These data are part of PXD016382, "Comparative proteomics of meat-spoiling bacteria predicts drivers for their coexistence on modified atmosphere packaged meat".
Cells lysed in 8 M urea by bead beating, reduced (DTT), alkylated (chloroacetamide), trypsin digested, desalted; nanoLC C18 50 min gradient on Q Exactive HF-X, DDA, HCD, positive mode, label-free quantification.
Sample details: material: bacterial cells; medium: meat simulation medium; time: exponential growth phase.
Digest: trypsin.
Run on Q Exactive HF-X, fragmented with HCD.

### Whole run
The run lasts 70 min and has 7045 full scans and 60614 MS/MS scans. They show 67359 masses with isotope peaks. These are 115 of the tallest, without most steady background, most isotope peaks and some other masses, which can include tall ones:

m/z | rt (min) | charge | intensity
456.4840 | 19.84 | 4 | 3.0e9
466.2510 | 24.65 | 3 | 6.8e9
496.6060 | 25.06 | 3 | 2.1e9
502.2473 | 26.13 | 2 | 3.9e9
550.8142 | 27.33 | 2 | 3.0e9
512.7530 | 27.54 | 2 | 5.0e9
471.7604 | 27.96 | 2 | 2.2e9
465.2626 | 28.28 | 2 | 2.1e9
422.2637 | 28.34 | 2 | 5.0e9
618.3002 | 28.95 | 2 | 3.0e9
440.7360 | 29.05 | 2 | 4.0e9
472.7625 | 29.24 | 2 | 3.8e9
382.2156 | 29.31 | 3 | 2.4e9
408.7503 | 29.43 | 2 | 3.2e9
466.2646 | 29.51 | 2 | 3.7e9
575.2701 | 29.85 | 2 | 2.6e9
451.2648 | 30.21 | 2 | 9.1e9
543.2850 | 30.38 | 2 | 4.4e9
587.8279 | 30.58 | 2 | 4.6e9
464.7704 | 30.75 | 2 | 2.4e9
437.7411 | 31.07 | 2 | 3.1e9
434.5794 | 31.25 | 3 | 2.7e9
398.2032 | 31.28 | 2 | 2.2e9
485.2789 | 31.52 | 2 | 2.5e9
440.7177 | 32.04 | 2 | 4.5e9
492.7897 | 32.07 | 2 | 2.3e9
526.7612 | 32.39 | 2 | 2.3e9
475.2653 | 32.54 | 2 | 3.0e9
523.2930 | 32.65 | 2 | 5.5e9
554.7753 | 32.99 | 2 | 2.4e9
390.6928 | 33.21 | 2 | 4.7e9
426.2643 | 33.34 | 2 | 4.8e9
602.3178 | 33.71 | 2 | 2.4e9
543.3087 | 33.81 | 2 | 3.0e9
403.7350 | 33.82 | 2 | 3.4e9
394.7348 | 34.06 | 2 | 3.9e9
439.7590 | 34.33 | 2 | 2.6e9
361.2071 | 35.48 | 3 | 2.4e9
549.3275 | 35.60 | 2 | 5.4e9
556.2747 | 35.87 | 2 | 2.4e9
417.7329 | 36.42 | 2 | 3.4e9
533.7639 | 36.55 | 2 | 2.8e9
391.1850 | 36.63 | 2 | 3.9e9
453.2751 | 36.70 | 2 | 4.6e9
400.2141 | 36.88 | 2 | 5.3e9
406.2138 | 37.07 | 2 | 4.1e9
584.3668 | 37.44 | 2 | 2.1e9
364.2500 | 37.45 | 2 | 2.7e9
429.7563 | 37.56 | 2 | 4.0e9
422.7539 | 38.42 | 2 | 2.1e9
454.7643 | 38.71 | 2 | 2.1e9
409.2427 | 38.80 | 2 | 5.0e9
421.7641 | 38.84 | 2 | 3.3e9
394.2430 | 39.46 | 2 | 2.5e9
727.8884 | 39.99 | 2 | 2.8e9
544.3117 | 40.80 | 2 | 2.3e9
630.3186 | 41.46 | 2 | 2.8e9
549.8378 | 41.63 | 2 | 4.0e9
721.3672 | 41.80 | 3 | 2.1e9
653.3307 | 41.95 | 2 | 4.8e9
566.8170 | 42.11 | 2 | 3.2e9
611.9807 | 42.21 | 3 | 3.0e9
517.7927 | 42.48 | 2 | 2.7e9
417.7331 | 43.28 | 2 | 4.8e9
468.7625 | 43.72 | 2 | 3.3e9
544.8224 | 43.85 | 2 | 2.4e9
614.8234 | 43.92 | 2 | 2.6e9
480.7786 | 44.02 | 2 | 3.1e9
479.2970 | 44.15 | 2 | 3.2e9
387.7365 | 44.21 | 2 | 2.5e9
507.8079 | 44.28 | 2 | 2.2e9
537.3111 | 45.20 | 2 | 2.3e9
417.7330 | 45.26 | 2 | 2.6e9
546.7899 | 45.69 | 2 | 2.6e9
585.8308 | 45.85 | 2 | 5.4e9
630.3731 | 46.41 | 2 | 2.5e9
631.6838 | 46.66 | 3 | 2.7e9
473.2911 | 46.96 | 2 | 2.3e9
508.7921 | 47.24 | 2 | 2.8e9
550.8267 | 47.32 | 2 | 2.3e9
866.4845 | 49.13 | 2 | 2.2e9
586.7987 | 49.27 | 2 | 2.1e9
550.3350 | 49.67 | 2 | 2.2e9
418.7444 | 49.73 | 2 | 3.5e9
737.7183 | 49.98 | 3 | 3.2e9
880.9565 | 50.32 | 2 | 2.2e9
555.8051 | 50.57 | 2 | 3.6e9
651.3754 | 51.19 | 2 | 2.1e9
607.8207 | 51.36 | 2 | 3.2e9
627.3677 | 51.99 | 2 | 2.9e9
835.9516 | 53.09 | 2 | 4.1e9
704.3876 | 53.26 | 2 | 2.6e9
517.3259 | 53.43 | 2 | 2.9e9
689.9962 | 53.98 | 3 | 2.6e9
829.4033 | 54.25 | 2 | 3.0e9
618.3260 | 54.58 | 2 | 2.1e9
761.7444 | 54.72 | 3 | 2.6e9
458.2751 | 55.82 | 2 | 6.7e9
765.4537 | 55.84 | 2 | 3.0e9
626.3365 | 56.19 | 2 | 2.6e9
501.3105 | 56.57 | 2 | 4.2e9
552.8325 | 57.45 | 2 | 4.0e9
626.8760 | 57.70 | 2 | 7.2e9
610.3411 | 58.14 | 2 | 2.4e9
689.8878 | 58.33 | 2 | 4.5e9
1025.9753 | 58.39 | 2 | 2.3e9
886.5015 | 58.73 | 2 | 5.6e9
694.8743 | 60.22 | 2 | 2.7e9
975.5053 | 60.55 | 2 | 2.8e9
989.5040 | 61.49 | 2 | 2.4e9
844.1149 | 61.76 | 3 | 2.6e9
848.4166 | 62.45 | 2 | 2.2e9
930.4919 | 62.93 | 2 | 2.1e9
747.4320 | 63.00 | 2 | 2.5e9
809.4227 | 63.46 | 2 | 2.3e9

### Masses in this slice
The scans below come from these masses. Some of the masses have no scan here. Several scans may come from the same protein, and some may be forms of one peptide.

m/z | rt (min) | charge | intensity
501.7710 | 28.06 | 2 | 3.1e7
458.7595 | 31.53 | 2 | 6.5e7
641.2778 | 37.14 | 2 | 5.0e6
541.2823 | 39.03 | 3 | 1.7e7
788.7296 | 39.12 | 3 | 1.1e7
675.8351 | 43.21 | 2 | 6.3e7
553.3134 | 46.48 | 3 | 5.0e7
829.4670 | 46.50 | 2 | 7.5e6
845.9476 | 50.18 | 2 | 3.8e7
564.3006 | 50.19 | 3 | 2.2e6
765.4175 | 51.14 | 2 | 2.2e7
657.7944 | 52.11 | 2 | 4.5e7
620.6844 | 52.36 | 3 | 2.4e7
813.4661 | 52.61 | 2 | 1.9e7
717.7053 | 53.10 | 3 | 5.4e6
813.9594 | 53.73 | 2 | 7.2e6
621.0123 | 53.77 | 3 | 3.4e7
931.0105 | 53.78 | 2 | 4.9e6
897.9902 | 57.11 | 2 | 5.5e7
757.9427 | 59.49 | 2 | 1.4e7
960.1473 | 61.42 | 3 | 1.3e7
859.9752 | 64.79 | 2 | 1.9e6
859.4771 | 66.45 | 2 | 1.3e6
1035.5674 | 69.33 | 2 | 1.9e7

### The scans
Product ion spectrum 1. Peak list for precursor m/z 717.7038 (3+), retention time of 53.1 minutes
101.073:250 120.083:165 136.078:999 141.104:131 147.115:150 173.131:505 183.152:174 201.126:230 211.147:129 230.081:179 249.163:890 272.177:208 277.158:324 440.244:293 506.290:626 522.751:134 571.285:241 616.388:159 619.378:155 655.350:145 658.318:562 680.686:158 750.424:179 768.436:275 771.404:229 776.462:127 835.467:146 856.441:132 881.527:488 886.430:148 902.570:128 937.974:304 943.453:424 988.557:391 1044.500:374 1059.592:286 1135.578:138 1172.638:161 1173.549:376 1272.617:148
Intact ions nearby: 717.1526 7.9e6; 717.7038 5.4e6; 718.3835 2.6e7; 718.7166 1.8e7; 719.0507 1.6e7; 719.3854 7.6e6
Proposed peptide: LYYTSDVHGYLLSTDYIK, 0.90
Protein: a variant or close relative of 2',3'-cyclic-nucleotide 2'-phosphodiesterase (C122C_0272, A0A9Q3XT68)
Interpreted peaks: 136.078: immonium Y | 147.115: y(1)+ | 249.163: a(2)+ | 277.158: b(2)+ | 655.350: y(11)++ | 856.441: y(15)++ | 937.974: y(16)++ | 1172.638: y(10)+

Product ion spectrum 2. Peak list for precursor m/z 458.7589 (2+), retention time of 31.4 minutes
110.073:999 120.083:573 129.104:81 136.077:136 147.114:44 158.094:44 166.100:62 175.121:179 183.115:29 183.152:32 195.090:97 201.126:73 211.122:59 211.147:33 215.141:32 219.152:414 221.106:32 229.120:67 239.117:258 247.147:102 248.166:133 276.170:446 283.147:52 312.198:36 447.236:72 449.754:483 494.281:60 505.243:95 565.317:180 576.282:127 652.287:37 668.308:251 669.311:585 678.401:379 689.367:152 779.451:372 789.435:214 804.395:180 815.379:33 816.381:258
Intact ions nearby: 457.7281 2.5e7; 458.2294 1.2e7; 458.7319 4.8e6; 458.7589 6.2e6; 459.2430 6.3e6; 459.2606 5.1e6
Proposed peptide: HTIAFTAR, 0.99
Protein: Glycosyltransferase (C122C_1025, A0A9Q3XU60)
Interpreted peaks: 110.073: immonium H | 120.083: immonium F | 158.094: y(1)-NH3+ | 175.121: y(1)+ | 211.122: a(2)+ | 215.141: int. TI | 221.106: b(2)-H2O+ | 239.117: b(2)+ | 449.754: p-H2O++ | 494.281: y(4)+ | 565.317: y(5)+ | 678.401: y(6)+ | 779.451: y(7)+

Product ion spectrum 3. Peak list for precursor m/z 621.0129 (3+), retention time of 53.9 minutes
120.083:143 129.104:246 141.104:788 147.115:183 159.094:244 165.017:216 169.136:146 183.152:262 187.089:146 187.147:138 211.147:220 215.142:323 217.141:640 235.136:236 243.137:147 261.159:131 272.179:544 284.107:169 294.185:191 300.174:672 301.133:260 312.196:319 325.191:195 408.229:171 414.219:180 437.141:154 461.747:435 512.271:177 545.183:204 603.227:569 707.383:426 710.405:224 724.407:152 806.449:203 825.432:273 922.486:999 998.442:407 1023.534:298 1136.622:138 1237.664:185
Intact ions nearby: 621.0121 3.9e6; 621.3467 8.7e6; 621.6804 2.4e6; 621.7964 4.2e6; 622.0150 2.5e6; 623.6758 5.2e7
Proposed peptide: IWNPLTITPN(+0.98)GHANLAK, 0.98
Protein: Glycosyltransferase (C122C_1025, A0A9Q3XU60)
Interpreted peaks: 129.104: y(1)-H2O+ | 147.115: y(1)+ | 159.094: immonium W | 183.152: int. PL-CO | 187.147: int. LT-CO | 211.147: int. PL | 215.142: int. LT | 272.179: a(2)+ | 294.185: int. PLT-H2O | 300.174: b(2)+ | 301.133: int. WN | 312.196: int. PLT | 325.191: int. NPL | 414.219: b(3)+ | 461.747: y(9)++ | 512.271: y(10)++ | 710.405: y(7)+ | 724.407: y(14)++ | 825.432: y(8)+ | 922.486: y(9)+ | 1023.534: y(10)+ | 1136.622: y(11)+ | 1237.664: y(12)+

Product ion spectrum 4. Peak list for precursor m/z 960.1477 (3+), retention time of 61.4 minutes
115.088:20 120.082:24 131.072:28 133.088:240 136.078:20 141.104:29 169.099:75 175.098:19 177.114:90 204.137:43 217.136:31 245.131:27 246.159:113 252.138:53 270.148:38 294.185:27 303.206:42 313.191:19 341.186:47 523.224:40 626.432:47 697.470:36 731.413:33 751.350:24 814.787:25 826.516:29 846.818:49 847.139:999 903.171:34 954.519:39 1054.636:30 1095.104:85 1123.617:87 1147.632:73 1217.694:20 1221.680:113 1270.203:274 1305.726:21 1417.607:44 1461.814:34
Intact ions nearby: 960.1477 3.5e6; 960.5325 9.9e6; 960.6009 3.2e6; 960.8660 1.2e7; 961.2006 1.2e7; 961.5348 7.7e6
Proposed peptide: HSVTYYSFSDTEPFYDLEAPLIVGK, 0.90
Protein: Glycosyltransferase (C122C_1025, A0A9Q3XU60)
Interpreted peaks: 120.082: immonium F | 136.078: immonium Y | 204.137: y(2)+ | 303.206: y(3)+ | 626.432: y(6)+ | 697.470: y(7)+ | 731.413: y(13)++ | 751.350: b(6)+ | 826.516: y(8)+ | 1054.636: y(10)+ | 1217.694: y(11)+ | 1417.607: b(12)+ | 1461.814: y(13)+

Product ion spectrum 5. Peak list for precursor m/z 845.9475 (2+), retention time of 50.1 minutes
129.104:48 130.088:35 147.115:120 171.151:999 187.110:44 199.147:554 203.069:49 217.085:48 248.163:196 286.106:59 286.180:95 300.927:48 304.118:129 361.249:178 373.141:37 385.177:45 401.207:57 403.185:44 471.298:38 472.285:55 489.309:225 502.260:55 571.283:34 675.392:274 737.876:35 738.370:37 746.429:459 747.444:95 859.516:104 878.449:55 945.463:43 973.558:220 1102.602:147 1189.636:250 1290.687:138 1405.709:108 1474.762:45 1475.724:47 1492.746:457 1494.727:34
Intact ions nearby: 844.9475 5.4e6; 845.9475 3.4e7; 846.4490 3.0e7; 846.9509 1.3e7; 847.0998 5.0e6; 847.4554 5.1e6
Proposed peptide: VVSDTSENIAWQLTK, 0.99
Protein: 2',3'-cyclic-nucleotide 2'-phosphodiesterase (C122C_0272, A0A9Q3XT68)
Interpreted peaks: 129.104: y(1)-H2O+ | 130.088: y(1)-NH3+ | 147.115: y(1)+ | 171.151: a(2)+ | 187.110: int. VS | 199.147: b(2)+ | 203.069: int. SD | 217.085: int. DT | 248.163: y(2)+ | 286.106: int. SDT-H2O | 286.180: b(3)+ | 304.118: int. SDT | 361.249: y(3)+ | 401.207: b(4)+ | 403.185: int. VSDT | 471.298: y(4)-H2O+ | 472.285: y(4)-NH3+ | 489.309: y(4)+ | 502.260: b(5)+ | 571.283: b(6)-H2O+ | 675.392: y(5)+ | 737.876: y(13)-H2O++ | 738.370: y(13)-NH3++ | 746.429: y(6)+ | 859.516: y(7)+ | 945.463: b(9)+ | 973.558: y(8)+ | 1102.602: y(9)+ | 1189.636: y(10)+ | 1290.687: y(11)+ | 1405.709: y(12)+ | 1475.724: y(13)-NH3+ | 1492.746: y(13)+

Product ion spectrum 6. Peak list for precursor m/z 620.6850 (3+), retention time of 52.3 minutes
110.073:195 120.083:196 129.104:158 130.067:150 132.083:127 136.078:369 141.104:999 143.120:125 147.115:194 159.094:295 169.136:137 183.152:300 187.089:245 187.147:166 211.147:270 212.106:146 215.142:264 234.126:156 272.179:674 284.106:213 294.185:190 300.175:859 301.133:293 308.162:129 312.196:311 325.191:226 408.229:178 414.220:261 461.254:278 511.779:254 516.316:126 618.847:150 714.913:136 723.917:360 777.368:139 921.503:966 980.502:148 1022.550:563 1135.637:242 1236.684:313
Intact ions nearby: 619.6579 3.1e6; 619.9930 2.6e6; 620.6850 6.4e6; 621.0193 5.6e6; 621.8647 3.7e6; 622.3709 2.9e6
Compared with scan 3, this peptide measures about 0.98 Da lighter. Recurring here: scan 3's b(2)+, b(3)+ and y(1)+. Shifted by that mass, divided by the ion's charge: scan 3's y(9)+ to 921.503, y(9)++ to 461.254, y(10)+ to 1022.550, y(10)++ to 511.779, y(11)+ to 1135.637.
Proposed peptide: IWNPLTITPNGHANLAK, 0.99
Protein: Glycosyltransferase (C122C_1025, A0A9Q3XU60)
Interpreted peaks: 110.073: immonium H | 129.104: y(1)-H2O+ | 147.115: y(1)+ | 159.094: immonium W | 183.152: int. PL-CO | 187.147: int. LT-CO | 211.147: int. PL | 212.106: int. NP | 215.142: int. LT | 272.179: a(2)+ | 294.185: int. PLT-H2O | 300.175: b(2)+ | 301.133: int. WN | 312.196: int. PLT | 325.191: int. NPL | 414.220: b(3)+ | 461.254: y(9)++ | 511.779: y(10)++ | 516.316: y(5)+ | 618.847: y(12)++ | 714.913: y(14)-H2O++ | 723.917: y(14)++ | 921.503: y(9)+ | 1022.550: y(10)+ | 1135.637: y(11)+ | 1236.684: y(12)+

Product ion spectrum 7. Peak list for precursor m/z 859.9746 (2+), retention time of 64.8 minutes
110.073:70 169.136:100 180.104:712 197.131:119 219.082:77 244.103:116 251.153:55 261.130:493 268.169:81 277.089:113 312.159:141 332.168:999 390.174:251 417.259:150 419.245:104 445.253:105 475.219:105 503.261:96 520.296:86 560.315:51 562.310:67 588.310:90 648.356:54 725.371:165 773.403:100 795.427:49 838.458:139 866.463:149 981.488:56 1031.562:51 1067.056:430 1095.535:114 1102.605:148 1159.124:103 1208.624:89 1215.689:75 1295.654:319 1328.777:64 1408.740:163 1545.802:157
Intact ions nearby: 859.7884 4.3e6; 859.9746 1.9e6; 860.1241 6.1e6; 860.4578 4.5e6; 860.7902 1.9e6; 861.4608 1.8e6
Proposed peptide: M(+15.99)EILIALENIGLGGMK selected as M+1, 0.85; else anything else, 0.15
Protein: Glycosyltransferase (C122C_1025, A0A9Q3XU60)
Interpreted peaks: 261.130: y(2)-NH3+ | 277.089: b(2)+ | 390.174: b(3)+ | 503.261: b(4)+ | 562.310: y(6)+ | 1031.562: y(10)+ | 1102.605: y(11)+ | 1215.689: y(12)+ | 1328.777: y(13)+

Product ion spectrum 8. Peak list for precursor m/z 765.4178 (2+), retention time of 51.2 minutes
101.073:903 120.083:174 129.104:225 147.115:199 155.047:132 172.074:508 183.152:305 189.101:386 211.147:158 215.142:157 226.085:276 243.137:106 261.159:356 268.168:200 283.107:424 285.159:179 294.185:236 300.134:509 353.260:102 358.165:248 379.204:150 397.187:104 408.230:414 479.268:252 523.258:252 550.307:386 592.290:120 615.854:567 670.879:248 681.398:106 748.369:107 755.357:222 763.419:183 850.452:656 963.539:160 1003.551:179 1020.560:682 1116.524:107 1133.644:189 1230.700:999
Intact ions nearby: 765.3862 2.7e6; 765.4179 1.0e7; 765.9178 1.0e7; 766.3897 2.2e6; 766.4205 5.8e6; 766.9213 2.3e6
Proposed peptide: GNQPLGLSNVAANFK, 0.99
Protein: 2',3'-cyclic-nucleotide 2'-phosphodiesterase (C122C_0272, A0A9Q3XT68)
Interpreted peaks: 101.073: immonium Q | 120.083: immonium F | 129.104: y(1)-H2O+ | 147.115: y(1)+ | 155.047: b(2)-NH3+ | 172.074: b(2)+ | 183.152: int. PL-CO | 211.147: int. PL | 268.168: int. PLG | 283.107: b(3)-NH3+ | 285.159: int. NVA | 294.185: y(2)+ | 300.134: b(3)+ | 397.187: b(4)+ | 408.230: y(3)+ | 479.268: y(4)+ | 550.307: y(5)+ | 615.854: y(12)++ | 670.879: y(13)-H2O++ | 763.419: y(7)+ | 850.452: y(8)+ | 963.539: y(9)+ | 1020.560: y(10)+ | 1133.644: y(11)+ | 1230.700: y(12)+

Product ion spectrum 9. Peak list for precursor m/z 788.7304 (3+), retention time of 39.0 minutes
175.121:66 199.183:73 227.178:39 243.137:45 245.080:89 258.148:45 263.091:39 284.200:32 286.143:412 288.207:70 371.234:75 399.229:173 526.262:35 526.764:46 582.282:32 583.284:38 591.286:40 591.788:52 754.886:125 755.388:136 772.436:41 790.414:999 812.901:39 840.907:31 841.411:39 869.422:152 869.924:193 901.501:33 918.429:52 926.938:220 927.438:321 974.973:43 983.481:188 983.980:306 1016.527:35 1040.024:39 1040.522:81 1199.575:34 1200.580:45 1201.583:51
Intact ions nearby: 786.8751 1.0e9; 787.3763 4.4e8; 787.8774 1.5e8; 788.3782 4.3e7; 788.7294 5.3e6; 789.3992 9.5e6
Proposed peptide: unknown

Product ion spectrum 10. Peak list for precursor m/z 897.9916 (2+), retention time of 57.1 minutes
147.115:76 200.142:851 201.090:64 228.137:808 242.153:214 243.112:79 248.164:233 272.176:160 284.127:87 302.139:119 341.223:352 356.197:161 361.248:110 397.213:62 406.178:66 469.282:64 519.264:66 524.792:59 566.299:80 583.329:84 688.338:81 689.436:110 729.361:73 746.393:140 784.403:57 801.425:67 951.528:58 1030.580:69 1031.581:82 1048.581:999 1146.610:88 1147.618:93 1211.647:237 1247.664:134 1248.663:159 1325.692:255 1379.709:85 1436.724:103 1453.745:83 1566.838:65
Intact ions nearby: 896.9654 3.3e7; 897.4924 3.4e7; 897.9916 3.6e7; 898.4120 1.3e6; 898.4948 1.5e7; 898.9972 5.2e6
Proposed peptide: NILQNYPFDNTLITK selected as M+1, 0.99
Protein: 2',3'-cyclic-nucleotide 2'-phosphodiesterase (C122C_0272, A0A9Q3XT68)
Interpreted peaks: 147.115: y(1)+ | 200.142: a(2)+ | 228.137: b(2)+ | 242.153: int. LQ | 243.112: int. QN | 248.164: y(2)+ | 341.223: b(3)+ | 356.197: int. LQN | 361.248: y(3)+ | 406.178: int. QNY | 469.282: b(4)+ | 519.264: int. LQNY | 524.792: y(9)++ | 566.299: b(5)-NH3+ | 583.329: b(5)+ | 688.338: int. PFDNTL | 729.361: b(6)-NH3+ | 746.393: b(6)+ | 951.528: y(8)+ | 1030.580: y(9)-H2O+ | 1031.581: y(9)-H2O+ 13C | 1048.581: y(9)+ | 1211.647: y(10)+ | 1325.692: y(11)+ | 1436.724: y(12)-NH3+ | 1453.745: y(12)+ | 1566.838: y(13)+

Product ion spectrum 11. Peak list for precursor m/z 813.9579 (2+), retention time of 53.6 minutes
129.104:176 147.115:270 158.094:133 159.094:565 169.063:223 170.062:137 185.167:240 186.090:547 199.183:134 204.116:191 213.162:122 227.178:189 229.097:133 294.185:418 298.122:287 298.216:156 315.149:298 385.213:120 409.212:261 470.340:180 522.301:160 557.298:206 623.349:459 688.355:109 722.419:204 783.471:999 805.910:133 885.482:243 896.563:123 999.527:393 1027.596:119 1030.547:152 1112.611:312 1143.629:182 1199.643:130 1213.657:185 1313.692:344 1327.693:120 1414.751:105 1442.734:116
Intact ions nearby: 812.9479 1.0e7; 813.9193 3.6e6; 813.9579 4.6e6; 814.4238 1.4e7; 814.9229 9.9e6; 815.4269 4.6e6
Proposed peptide: VIN(+0.98)GVLTLQMPNQAK, 0.95
Protein: 2',3'-cyclic-nucleotide 2'-phosphodiesterase (C122C_0272, A0A9Q3XT68)
Interpreted peaks: 129.104: y(1)-H2O+ | 147.115: y(1)+ | 185.167: a(2)+ | 213.162: b(2)+ | 385.213: b(4)+ | 688.355: y(6)+ | 1030.547: y(9)+ | 1143.629: y(10)+ | 1414.751: y(13)+

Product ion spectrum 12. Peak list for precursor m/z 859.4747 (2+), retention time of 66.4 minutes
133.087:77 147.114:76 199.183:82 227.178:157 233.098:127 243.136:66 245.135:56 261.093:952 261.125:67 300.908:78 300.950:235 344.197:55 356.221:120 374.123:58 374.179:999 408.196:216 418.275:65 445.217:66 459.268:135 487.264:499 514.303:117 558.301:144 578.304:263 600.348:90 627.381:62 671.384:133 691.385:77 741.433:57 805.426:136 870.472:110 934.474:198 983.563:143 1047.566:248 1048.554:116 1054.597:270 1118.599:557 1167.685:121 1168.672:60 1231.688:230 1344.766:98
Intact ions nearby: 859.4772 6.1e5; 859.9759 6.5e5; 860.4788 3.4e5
Proposed peptide: MEILIALENIGLGGM(+15.99)K, 0.99
Protein: Glycosyltransferase (C122C_1025, A0A9Q3XU60)
Interpreted peaks: 147.114: y(1)+ | 199.183: int. IL-CO | 227.178: int. IL | 233.098: a(2)+ | 243.136: int. EI | 261.093: b(2)+ | 344.197: y(4)-CH4SO+ | 356.221: int. EIL | 374.179: b(3)+ | 408.196: y(4)+ | 459.268: a(4)+ | 487.264: b(4)+ | 514.303: y(6)-CH4SO+ | 578.304: y(6)+ | 600.348: b(5)+ | 671.384: b(6)+ | 691.385: y(7)+ | 741.433: y(8)-CH4SO+ | 805.426: y(8)+ | 870.472: y(9)-CH4SO+ | 934.474: y(9)+ | 983.563: y(10)-CH4SO+ | 1047.566: y(10)+ | 1054.597: y(11)-CH4SO+ | 1118.599: y(11)+ | 1167.685: y(12)-CH4SO+ | 1231.688: y(12)+ | 1344.766: y(13)+

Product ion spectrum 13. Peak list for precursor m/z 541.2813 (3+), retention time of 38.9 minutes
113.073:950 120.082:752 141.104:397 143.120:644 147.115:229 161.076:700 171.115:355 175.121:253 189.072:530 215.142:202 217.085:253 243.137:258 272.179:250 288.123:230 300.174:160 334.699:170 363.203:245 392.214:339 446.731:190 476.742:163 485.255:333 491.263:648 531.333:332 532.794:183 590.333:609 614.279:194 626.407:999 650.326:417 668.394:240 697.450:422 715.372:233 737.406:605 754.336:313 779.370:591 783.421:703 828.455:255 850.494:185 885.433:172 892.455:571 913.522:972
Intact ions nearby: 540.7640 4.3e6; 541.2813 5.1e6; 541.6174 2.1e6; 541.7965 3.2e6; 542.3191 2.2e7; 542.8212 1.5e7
Proposed peptide: AHYQNASLFVQTSR, 0.99
Protein: Glycosyltransferase (C122C_1025, A0A9Q3XU60)
Interpreted peaks: 120.082: immonium F | 175.121: y(1)+ | 363.203: y(3)+ | 491.263: y(4)+ | 590.333: y(5)+ | 614.279: b(5)+ | 737.406: y(6)+ | 754.336: b(7)-H2O+ | 850.494: y(7)+ | 885.433: b(8)+

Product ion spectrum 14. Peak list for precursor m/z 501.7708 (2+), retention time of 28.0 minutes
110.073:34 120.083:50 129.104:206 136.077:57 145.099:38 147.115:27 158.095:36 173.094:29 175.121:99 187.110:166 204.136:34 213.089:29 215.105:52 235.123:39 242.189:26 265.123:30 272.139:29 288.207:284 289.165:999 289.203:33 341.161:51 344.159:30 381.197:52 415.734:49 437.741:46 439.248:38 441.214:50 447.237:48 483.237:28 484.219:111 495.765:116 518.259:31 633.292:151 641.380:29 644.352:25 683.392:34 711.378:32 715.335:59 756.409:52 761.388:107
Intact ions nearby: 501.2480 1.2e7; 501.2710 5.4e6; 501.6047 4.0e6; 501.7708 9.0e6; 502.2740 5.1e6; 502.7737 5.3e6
Proposed peptide: GALKDDDLR, 0.99
Protein: Glycosyltransferase (C122C_1025, A0A9Q3XU60)
Interpreted peaks: 158.095: y(1)-NH3+ | 175.121: y(1)+ | 288.207: y(2)+ | 381.197: y(6)++ | 437.741: y(7)++ | 518.259: y(4)+ | 633.292: y(5)+ | 715.335: b(7)+ | 761.388: y(6)+

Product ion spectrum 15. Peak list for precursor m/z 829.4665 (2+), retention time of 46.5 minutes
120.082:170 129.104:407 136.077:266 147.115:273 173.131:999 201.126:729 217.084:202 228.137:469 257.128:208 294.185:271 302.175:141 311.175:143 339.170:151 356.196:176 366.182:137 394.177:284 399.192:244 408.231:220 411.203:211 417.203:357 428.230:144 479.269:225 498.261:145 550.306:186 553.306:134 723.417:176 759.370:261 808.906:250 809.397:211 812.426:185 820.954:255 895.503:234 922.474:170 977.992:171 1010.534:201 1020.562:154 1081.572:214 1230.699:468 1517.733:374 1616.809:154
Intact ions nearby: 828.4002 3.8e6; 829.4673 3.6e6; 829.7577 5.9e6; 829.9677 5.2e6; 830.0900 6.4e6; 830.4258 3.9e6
Compared with scan 8, this peptide measures about 128.10 Da heavier. Shared peaks include that scan's y(1)+, y(2)+, y(3)+, y(4)+, y(5)+, y(10)+ and y(12)+. Moved by the same mass: scan 8's b(3)+ to 428.230 (b(4)+ here).
Proposed peptide: KGNQPLGLSNVAANFK, 0.99
Protein: 2',3'-cyclic-nucleotide 2'-phosphodiesterase (C122C_0272, A0A9Q3XT68)
Interpreted peaks: 120.082: immonium F | 129.104: y(1)-H2O+ | 147.115: y(1)+ | 257.128: int. AAN | 294.185: y(2)+ | 356.196: int. NVAA | 408.231: y(3)+ | 411.203: b(4)-NH3+ | 428.230: b(4)+ | 479.269: y(4)+ | 550.306: y(5)+ | 820.954: p-NH3++ | 895.503: b(9)+ | 1020.562: y(10)+ | 1230.699: y(12)+

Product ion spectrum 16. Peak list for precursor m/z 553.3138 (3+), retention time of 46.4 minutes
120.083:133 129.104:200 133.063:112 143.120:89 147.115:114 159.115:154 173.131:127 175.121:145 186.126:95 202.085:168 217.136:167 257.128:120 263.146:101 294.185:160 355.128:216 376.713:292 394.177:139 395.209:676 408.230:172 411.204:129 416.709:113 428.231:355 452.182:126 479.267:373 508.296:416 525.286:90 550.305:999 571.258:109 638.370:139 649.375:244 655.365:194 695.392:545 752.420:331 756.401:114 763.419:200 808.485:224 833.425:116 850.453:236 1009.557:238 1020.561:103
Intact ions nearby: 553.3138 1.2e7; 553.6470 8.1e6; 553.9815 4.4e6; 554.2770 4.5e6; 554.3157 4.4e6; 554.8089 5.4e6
The same neutral mass as scan 15, at another charge and at about the same time. Recurring here: scan 15's b(4)+, y(1)+, y(2)+, y(3)+, y(4)+, y(5)+ and y(10)+.
Proposed peptide: KGNQPLGLSNVAANFK, 0.99
Protein: 2',3'-cyclic-nucleotide 2'-phosphodiesterase (C122C_0272, A0A9Q3XT68)
Interpreted peaks: 120.083: immonium F | 129.104: y(1)-H2O+ | 147.115: y(1)+ | 186.126: b(2)+ | 202.085: int. SN | 257.128: int. AAN | 263.146: b(5)++ | 294.185: y(2)+ | 408.230: y(3)+ | 411.204: b(4)-NH3+ | 428.231: b(4)+ | 479.267: y(4)+ | 525.286: b(5)+ | 550.305: y(5)+ | 638.370: b(6)+ | 649.375: y(6)+ | 695.392: b(7)+ | 763.419: y(7)+ | 808.485: b(8)+ | 833.425: y(8)-NH3+ | 850.453: y(8)+ | 1009.557: b(10)+ | 1020.561: y(10)+

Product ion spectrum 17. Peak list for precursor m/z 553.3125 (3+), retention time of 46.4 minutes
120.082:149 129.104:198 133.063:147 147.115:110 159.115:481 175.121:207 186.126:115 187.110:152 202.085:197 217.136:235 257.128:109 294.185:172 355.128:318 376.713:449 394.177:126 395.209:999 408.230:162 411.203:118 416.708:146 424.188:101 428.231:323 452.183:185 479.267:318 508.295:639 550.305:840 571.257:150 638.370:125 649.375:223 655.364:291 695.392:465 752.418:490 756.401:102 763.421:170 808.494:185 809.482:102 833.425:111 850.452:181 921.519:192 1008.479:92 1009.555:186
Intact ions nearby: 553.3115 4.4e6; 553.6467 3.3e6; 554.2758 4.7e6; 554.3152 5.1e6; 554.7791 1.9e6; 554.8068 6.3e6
The same neutral mass as scan 15, in a different charge state and at about the same time. Shared peaks include scan 15's b(4)+, y(1)+, y(2)+, y(3)+, y(4)+ and y(5)+.
Proposed peptide: KGNQPLGLSNVAANFK, 0.99
Protein: 2',3'-cyclic-nucleotide 2'-phosphodiesterase (C122C_0272, A0A9Q3XT68)
Interpreted peaks: 120.082: immonium F | 129.104: y(1)-H2O+ | 147.115: y(1)+ | 186.126: b(2)+ | 257.128: int. AAN | 294.185: y(2)+ | 408.230: y(3)+ | 411.203: b(4)-NH3+ | 428.231: b(4)+ | 479.267: y(4)+ | 550.305: y(5)+ | 638.370: b(6)+ | 649.375: y(6)+ | 695.392: b(7)+ | 763.421: y(7)+ | 833.425: y(8)-NH3+ | 850.452: y(8)+ | 1009.555: b(10)+

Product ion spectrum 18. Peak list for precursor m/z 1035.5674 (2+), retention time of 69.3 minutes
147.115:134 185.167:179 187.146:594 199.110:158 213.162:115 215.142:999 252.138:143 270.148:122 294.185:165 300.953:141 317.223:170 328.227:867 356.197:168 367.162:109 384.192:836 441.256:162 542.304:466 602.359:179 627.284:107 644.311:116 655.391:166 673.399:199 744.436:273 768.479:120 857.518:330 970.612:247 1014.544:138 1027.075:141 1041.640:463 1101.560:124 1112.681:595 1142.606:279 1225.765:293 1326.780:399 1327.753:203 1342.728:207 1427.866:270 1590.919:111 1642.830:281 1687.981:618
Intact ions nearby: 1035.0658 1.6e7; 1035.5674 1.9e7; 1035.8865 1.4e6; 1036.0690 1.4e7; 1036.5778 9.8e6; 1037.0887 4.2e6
Proposed peptide: TILVGDQSIQDMLITFFK selected as M+1, 0.99
Protein: 2',3'-cyclic-nucleotide 2'-phosphodiesterase (C122C_0272, A0A9Q3XT68)
Interpreted peaks: 147.115: y(1)+ | 185.167: int. LV-CO | 187.146: a(2)+ | 213.162: int. LV | 215.142: b(2)+ | 294.185: y(2)+ | 328.227: b(3)+ | 441.256: y(3)+ | 542.304: y(4)+ | 655.391: y(5)+ | 768.479: y(6)+ | 1014.544: y(8)+ | 1142.606: y(9)+ | 1342.728: y(11)+ | 1642.830: y(14)+

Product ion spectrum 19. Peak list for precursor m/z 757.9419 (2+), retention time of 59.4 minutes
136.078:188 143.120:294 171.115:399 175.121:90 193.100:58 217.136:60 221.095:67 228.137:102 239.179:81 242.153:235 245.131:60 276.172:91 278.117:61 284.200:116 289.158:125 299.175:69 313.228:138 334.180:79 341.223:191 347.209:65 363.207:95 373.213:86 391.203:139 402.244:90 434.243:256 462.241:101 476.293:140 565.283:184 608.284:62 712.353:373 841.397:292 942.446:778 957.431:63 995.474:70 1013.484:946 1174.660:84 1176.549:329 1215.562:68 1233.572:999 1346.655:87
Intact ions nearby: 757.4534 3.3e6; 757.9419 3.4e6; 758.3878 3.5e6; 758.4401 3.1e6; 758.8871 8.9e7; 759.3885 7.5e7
Proposed peptide: no confident match

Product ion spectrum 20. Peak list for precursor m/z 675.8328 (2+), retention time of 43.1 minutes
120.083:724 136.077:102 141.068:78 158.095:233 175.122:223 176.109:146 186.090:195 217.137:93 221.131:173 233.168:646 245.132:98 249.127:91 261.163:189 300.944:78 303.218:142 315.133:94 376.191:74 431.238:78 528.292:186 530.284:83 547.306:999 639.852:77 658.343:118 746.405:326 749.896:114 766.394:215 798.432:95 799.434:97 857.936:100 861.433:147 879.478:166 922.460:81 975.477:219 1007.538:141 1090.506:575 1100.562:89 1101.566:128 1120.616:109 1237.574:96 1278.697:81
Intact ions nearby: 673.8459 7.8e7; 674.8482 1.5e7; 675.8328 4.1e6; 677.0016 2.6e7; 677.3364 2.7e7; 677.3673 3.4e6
Proposed peptide: IFDNDAQPFQR, 0.99
Protein: Glycosyltransferase (C122C_1025, A0A9Q3XU60)
Interpreted peaks: 120.083: immonium F | 158.095: y(1)-NH3+ | 175.122: y(1)+ | 217.137: int. PF-CO | 233.168: a(2)+ | 245.132: int. PF | 261.163: b(2)+ | 315.133: int. DAQ | 376.191: b(3)+ | 530.284: y(4)-NH3+ | 547.306: y(4)+ | 658.343: y(5)-NH3+ | 746.405: y(6)+ | 861.433: y(7)+ | 975.477: y(8)+ | 1090.506: y(9)+ | 1237.574: y(10)+

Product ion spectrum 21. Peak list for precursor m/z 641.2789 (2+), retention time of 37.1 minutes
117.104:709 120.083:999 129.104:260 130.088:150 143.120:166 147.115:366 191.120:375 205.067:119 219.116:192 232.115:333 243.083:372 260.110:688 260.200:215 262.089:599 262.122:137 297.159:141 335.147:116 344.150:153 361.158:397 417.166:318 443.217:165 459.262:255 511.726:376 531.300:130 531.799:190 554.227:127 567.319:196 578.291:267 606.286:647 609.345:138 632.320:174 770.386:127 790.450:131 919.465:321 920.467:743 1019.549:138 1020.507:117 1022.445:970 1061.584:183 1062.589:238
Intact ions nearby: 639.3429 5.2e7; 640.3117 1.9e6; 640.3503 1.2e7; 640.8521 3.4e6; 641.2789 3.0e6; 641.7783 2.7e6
Proposed peptide: no reliable match

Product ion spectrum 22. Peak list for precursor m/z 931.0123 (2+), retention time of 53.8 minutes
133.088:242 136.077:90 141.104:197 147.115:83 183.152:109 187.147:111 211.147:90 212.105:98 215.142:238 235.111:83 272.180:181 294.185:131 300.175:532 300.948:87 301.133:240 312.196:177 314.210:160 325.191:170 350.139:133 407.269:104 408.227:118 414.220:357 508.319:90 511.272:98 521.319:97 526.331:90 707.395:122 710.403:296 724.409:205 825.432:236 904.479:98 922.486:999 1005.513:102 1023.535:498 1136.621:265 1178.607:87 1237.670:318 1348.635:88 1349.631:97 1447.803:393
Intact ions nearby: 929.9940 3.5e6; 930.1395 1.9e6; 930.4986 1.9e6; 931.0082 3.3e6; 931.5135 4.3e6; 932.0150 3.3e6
Same neutral mass as scan 3, at another charge and at about the same time. Recurring here: scan 3's y(1)+, y(7)+, y(8)+, y(9)+, y(10)+, y(11)+, y(12)+ and y(14)++.
Proposed peptide: IWNPLTITPN(+0.98)GHANLAK, 0.98
Protein: Glycosyltransferase (C122C_1025, A0A9Q3XU60)
Interpreted peaks: 147.115: y(1)+ | 183.152: int. PL-CO | 187.147: int. LT-CO | 211.147: int. PL | 212.105: int. NP | 215.142: int. LT | 272.180: a(2)+ | 294.185: int. PLT-H2O | 300.175: b(2)+ | 301.133: int. WN | 312.196: int. PLT | 314.210: y(3)-NH3+ | 325.191: int. NPL | 414.220: b(3)+ | 511.272: b(4)+ | 526.331: int. PLTIT | 707.395: b(6)-H2O+ | 710.403: y(7)+ | 724.409: y(14)++ | 825.432: y(8)+ | 922.486: y(9)+ | 1023.535: y(10)+ | 1136.621: y(11)+ | 1237.670: y(12)+ | 1447.803: y(14)+

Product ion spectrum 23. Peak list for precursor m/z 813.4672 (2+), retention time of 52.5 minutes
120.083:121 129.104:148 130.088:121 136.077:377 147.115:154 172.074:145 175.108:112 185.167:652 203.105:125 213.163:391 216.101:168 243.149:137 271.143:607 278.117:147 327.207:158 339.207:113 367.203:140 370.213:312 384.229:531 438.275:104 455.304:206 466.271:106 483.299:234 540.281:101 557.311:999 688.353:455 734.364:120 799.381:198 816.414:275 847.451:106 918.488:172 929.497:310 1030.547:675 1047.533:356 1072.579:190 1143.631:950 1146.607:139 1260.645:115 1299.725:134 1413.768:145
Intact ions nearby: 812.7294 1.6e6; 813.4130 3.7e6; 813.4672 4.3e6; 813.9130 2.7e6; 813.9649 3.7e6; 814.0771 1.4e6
Against scan 11, the neutral mass is about 0.98 Da lighter. The peaks in common include that scan's b(2)+, y(1)+, y(6)+, y(9)+ and y(10)+. Moved by the same mass: that scan's b(4)+ to 384.229, y(13)+ to 1413.768.
Proposed peptide: VINGVLTLQMPNQAK, 0.99
Protein: 2',3'-cyclic-nucleotide 2'-phosphodiesterase (C122C_0272, A0A9Q3XT68)
Interpreted peaks: 129.104: y(1)-H2O+ | 130.088: y(1)-NH3+ | 147.115: y(1)+ | 172.074: int. NG | 185.167: a(2)+ | 213.163: b(2)+ | 271.143: int. NGV | 327.207: b(3)+ | 367.203: b(4)-NH3+ | 384.229: b(4)+ | 455.304: a(5)+ | 466.271: b(5)-NH3+ | 483.299: b(5)+ | 540.281: y(5)-NH3+ | 557.311: y(5)+ | 688.353: y(6)+ | 799.381: y(7)-NH3+ | 816.414: y(7)+ | 929.497: y(8)+ | 1030.547: y(9)+ | 1143.631: y(10)+ | 1299.725: y(12)+ | 1413.768: y(13)+

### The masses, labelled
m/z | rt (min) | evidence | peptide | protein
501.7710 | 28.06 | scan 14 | GALKDDDLR | Glycosyltransferase (A0A9Q3XU60)
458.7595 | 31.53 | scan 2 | HTIAFTAR | Glycosyltransferase (A0A9Q3XU60)
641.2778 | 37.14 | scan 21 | unknown | -
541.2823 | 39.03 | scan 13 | AHYQNASLFVQTSR | Glycosyltransferase (A0A9Q3XU60)
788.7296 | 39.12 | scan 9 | unknown | -
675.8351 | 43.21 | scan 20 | IFDNDAQPFQR | Glycosyltransferase (A0A9Q3XU60)
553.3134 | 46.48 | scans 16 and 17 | KGNQPLGLSNVAANFK | 2',3'-cyclic-nucleotide 2'-phosphodiesterase (A0A9Q3XT68)
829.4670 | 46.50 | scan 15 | KGNQPLGLSNVAANFK | 2',3'-cyclic-nucleotide 2'-phosphodiesterase (A0A9Q3XT68)
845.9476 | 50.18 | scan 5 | VVSDTSENIAWQLTK | 2',3'-cyclic-nucleotide 2'-phosphodiesterase (A0A9Q3XT68)
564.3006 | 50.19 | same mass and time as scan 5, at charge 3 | VVSDTSENIAWQLTK | 2',3'-cyclic-nucleotide 2'-phosphodiesterase (A0A9Q3XT68)
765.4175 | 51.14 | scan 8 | GNQPLGLSNVAANFK | 2',3'-cyclic-nucleotide 2'-phosphodiesterase (A0A9Q3XT68)
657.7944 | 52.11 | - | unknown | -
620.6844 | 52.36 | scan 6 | IWNPLTITPNGHANLAK | Glycosyltransferase (A0A9Q3XU60)
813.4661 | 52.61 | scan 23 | VINGVLTLQMPNQAK | 2',3'-cyclic-nucleotide 2'-phosphodiesterase (A0A9Q3XT68)
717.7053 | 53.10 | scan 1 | LYYTSDVHGYLLSTDYIK | a variant or close relative of 2',3'-cyclic-nucleotide 2'-phosphodiesterase (A0A9Q3XT68)
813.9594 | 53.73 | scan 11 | VIN(+0.98)GVLTLQMPNQAK | 2',3'-cyclic-nucleotide 2'-phosphodiesterase (A0A9Q3XT68)
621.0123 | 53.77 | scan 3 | IWNPLTITPN(+0.98)GHANLAK | Glycosyltransferase (A0A9Q3XU60)
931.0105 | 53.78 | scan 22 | IWNPLTITPN(+0.98)GHANLAK | Glycosyltransferase (A0A9Q3XU60)
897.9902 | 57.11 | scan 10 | NILQNYPFDNTLITK selected as M+1 | 2',3'-cyclic-nucleotide 2'-phosphodiesterase (A0A9Q3XT68)
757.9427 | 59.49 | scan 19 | unknown | -
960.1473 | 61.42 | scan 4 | HSVTYYSFSDTEPFYDLEAPLIVGK | Glycosyltransferase (A0A9Q3XU60)
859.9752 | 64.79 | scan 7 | M(+15.99)EILIALENIGLGGMK selected as M+1 | Glycosyltransferase (A0A9Q3XU60)
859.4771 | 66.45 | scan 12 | MEILIALENIGLGGM(+15.99)K | Glycosyltransferase (A0A9Q3XU60)
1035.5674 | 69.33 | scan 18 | TILVGDQSIQDMLITFFK selected as M+1 | 2',3'-cyclic-nucleotide 2'-phosphodiesterase (A0A9Q3XT68)

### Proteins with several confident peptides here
- Scans 1, 5, 8, 10, 11, 15, 16, 17, 18 and 23: 7 peptides of 2',3'-cyclic-nucleotide 2'-phosphodiesterase (C122C_0272, A0A9Q3XT68) or of its close relatives.
- Scans 2, 3, 4, 6, 7, 12, 13, 14, 20 and 22: 7 peptides of Glycosyltransferase (C122C_1025, A0A9Q3XU60). These scans cover residues 1-16, 30-54, 58-68, 160-184 and 239-261 of its 350 residues.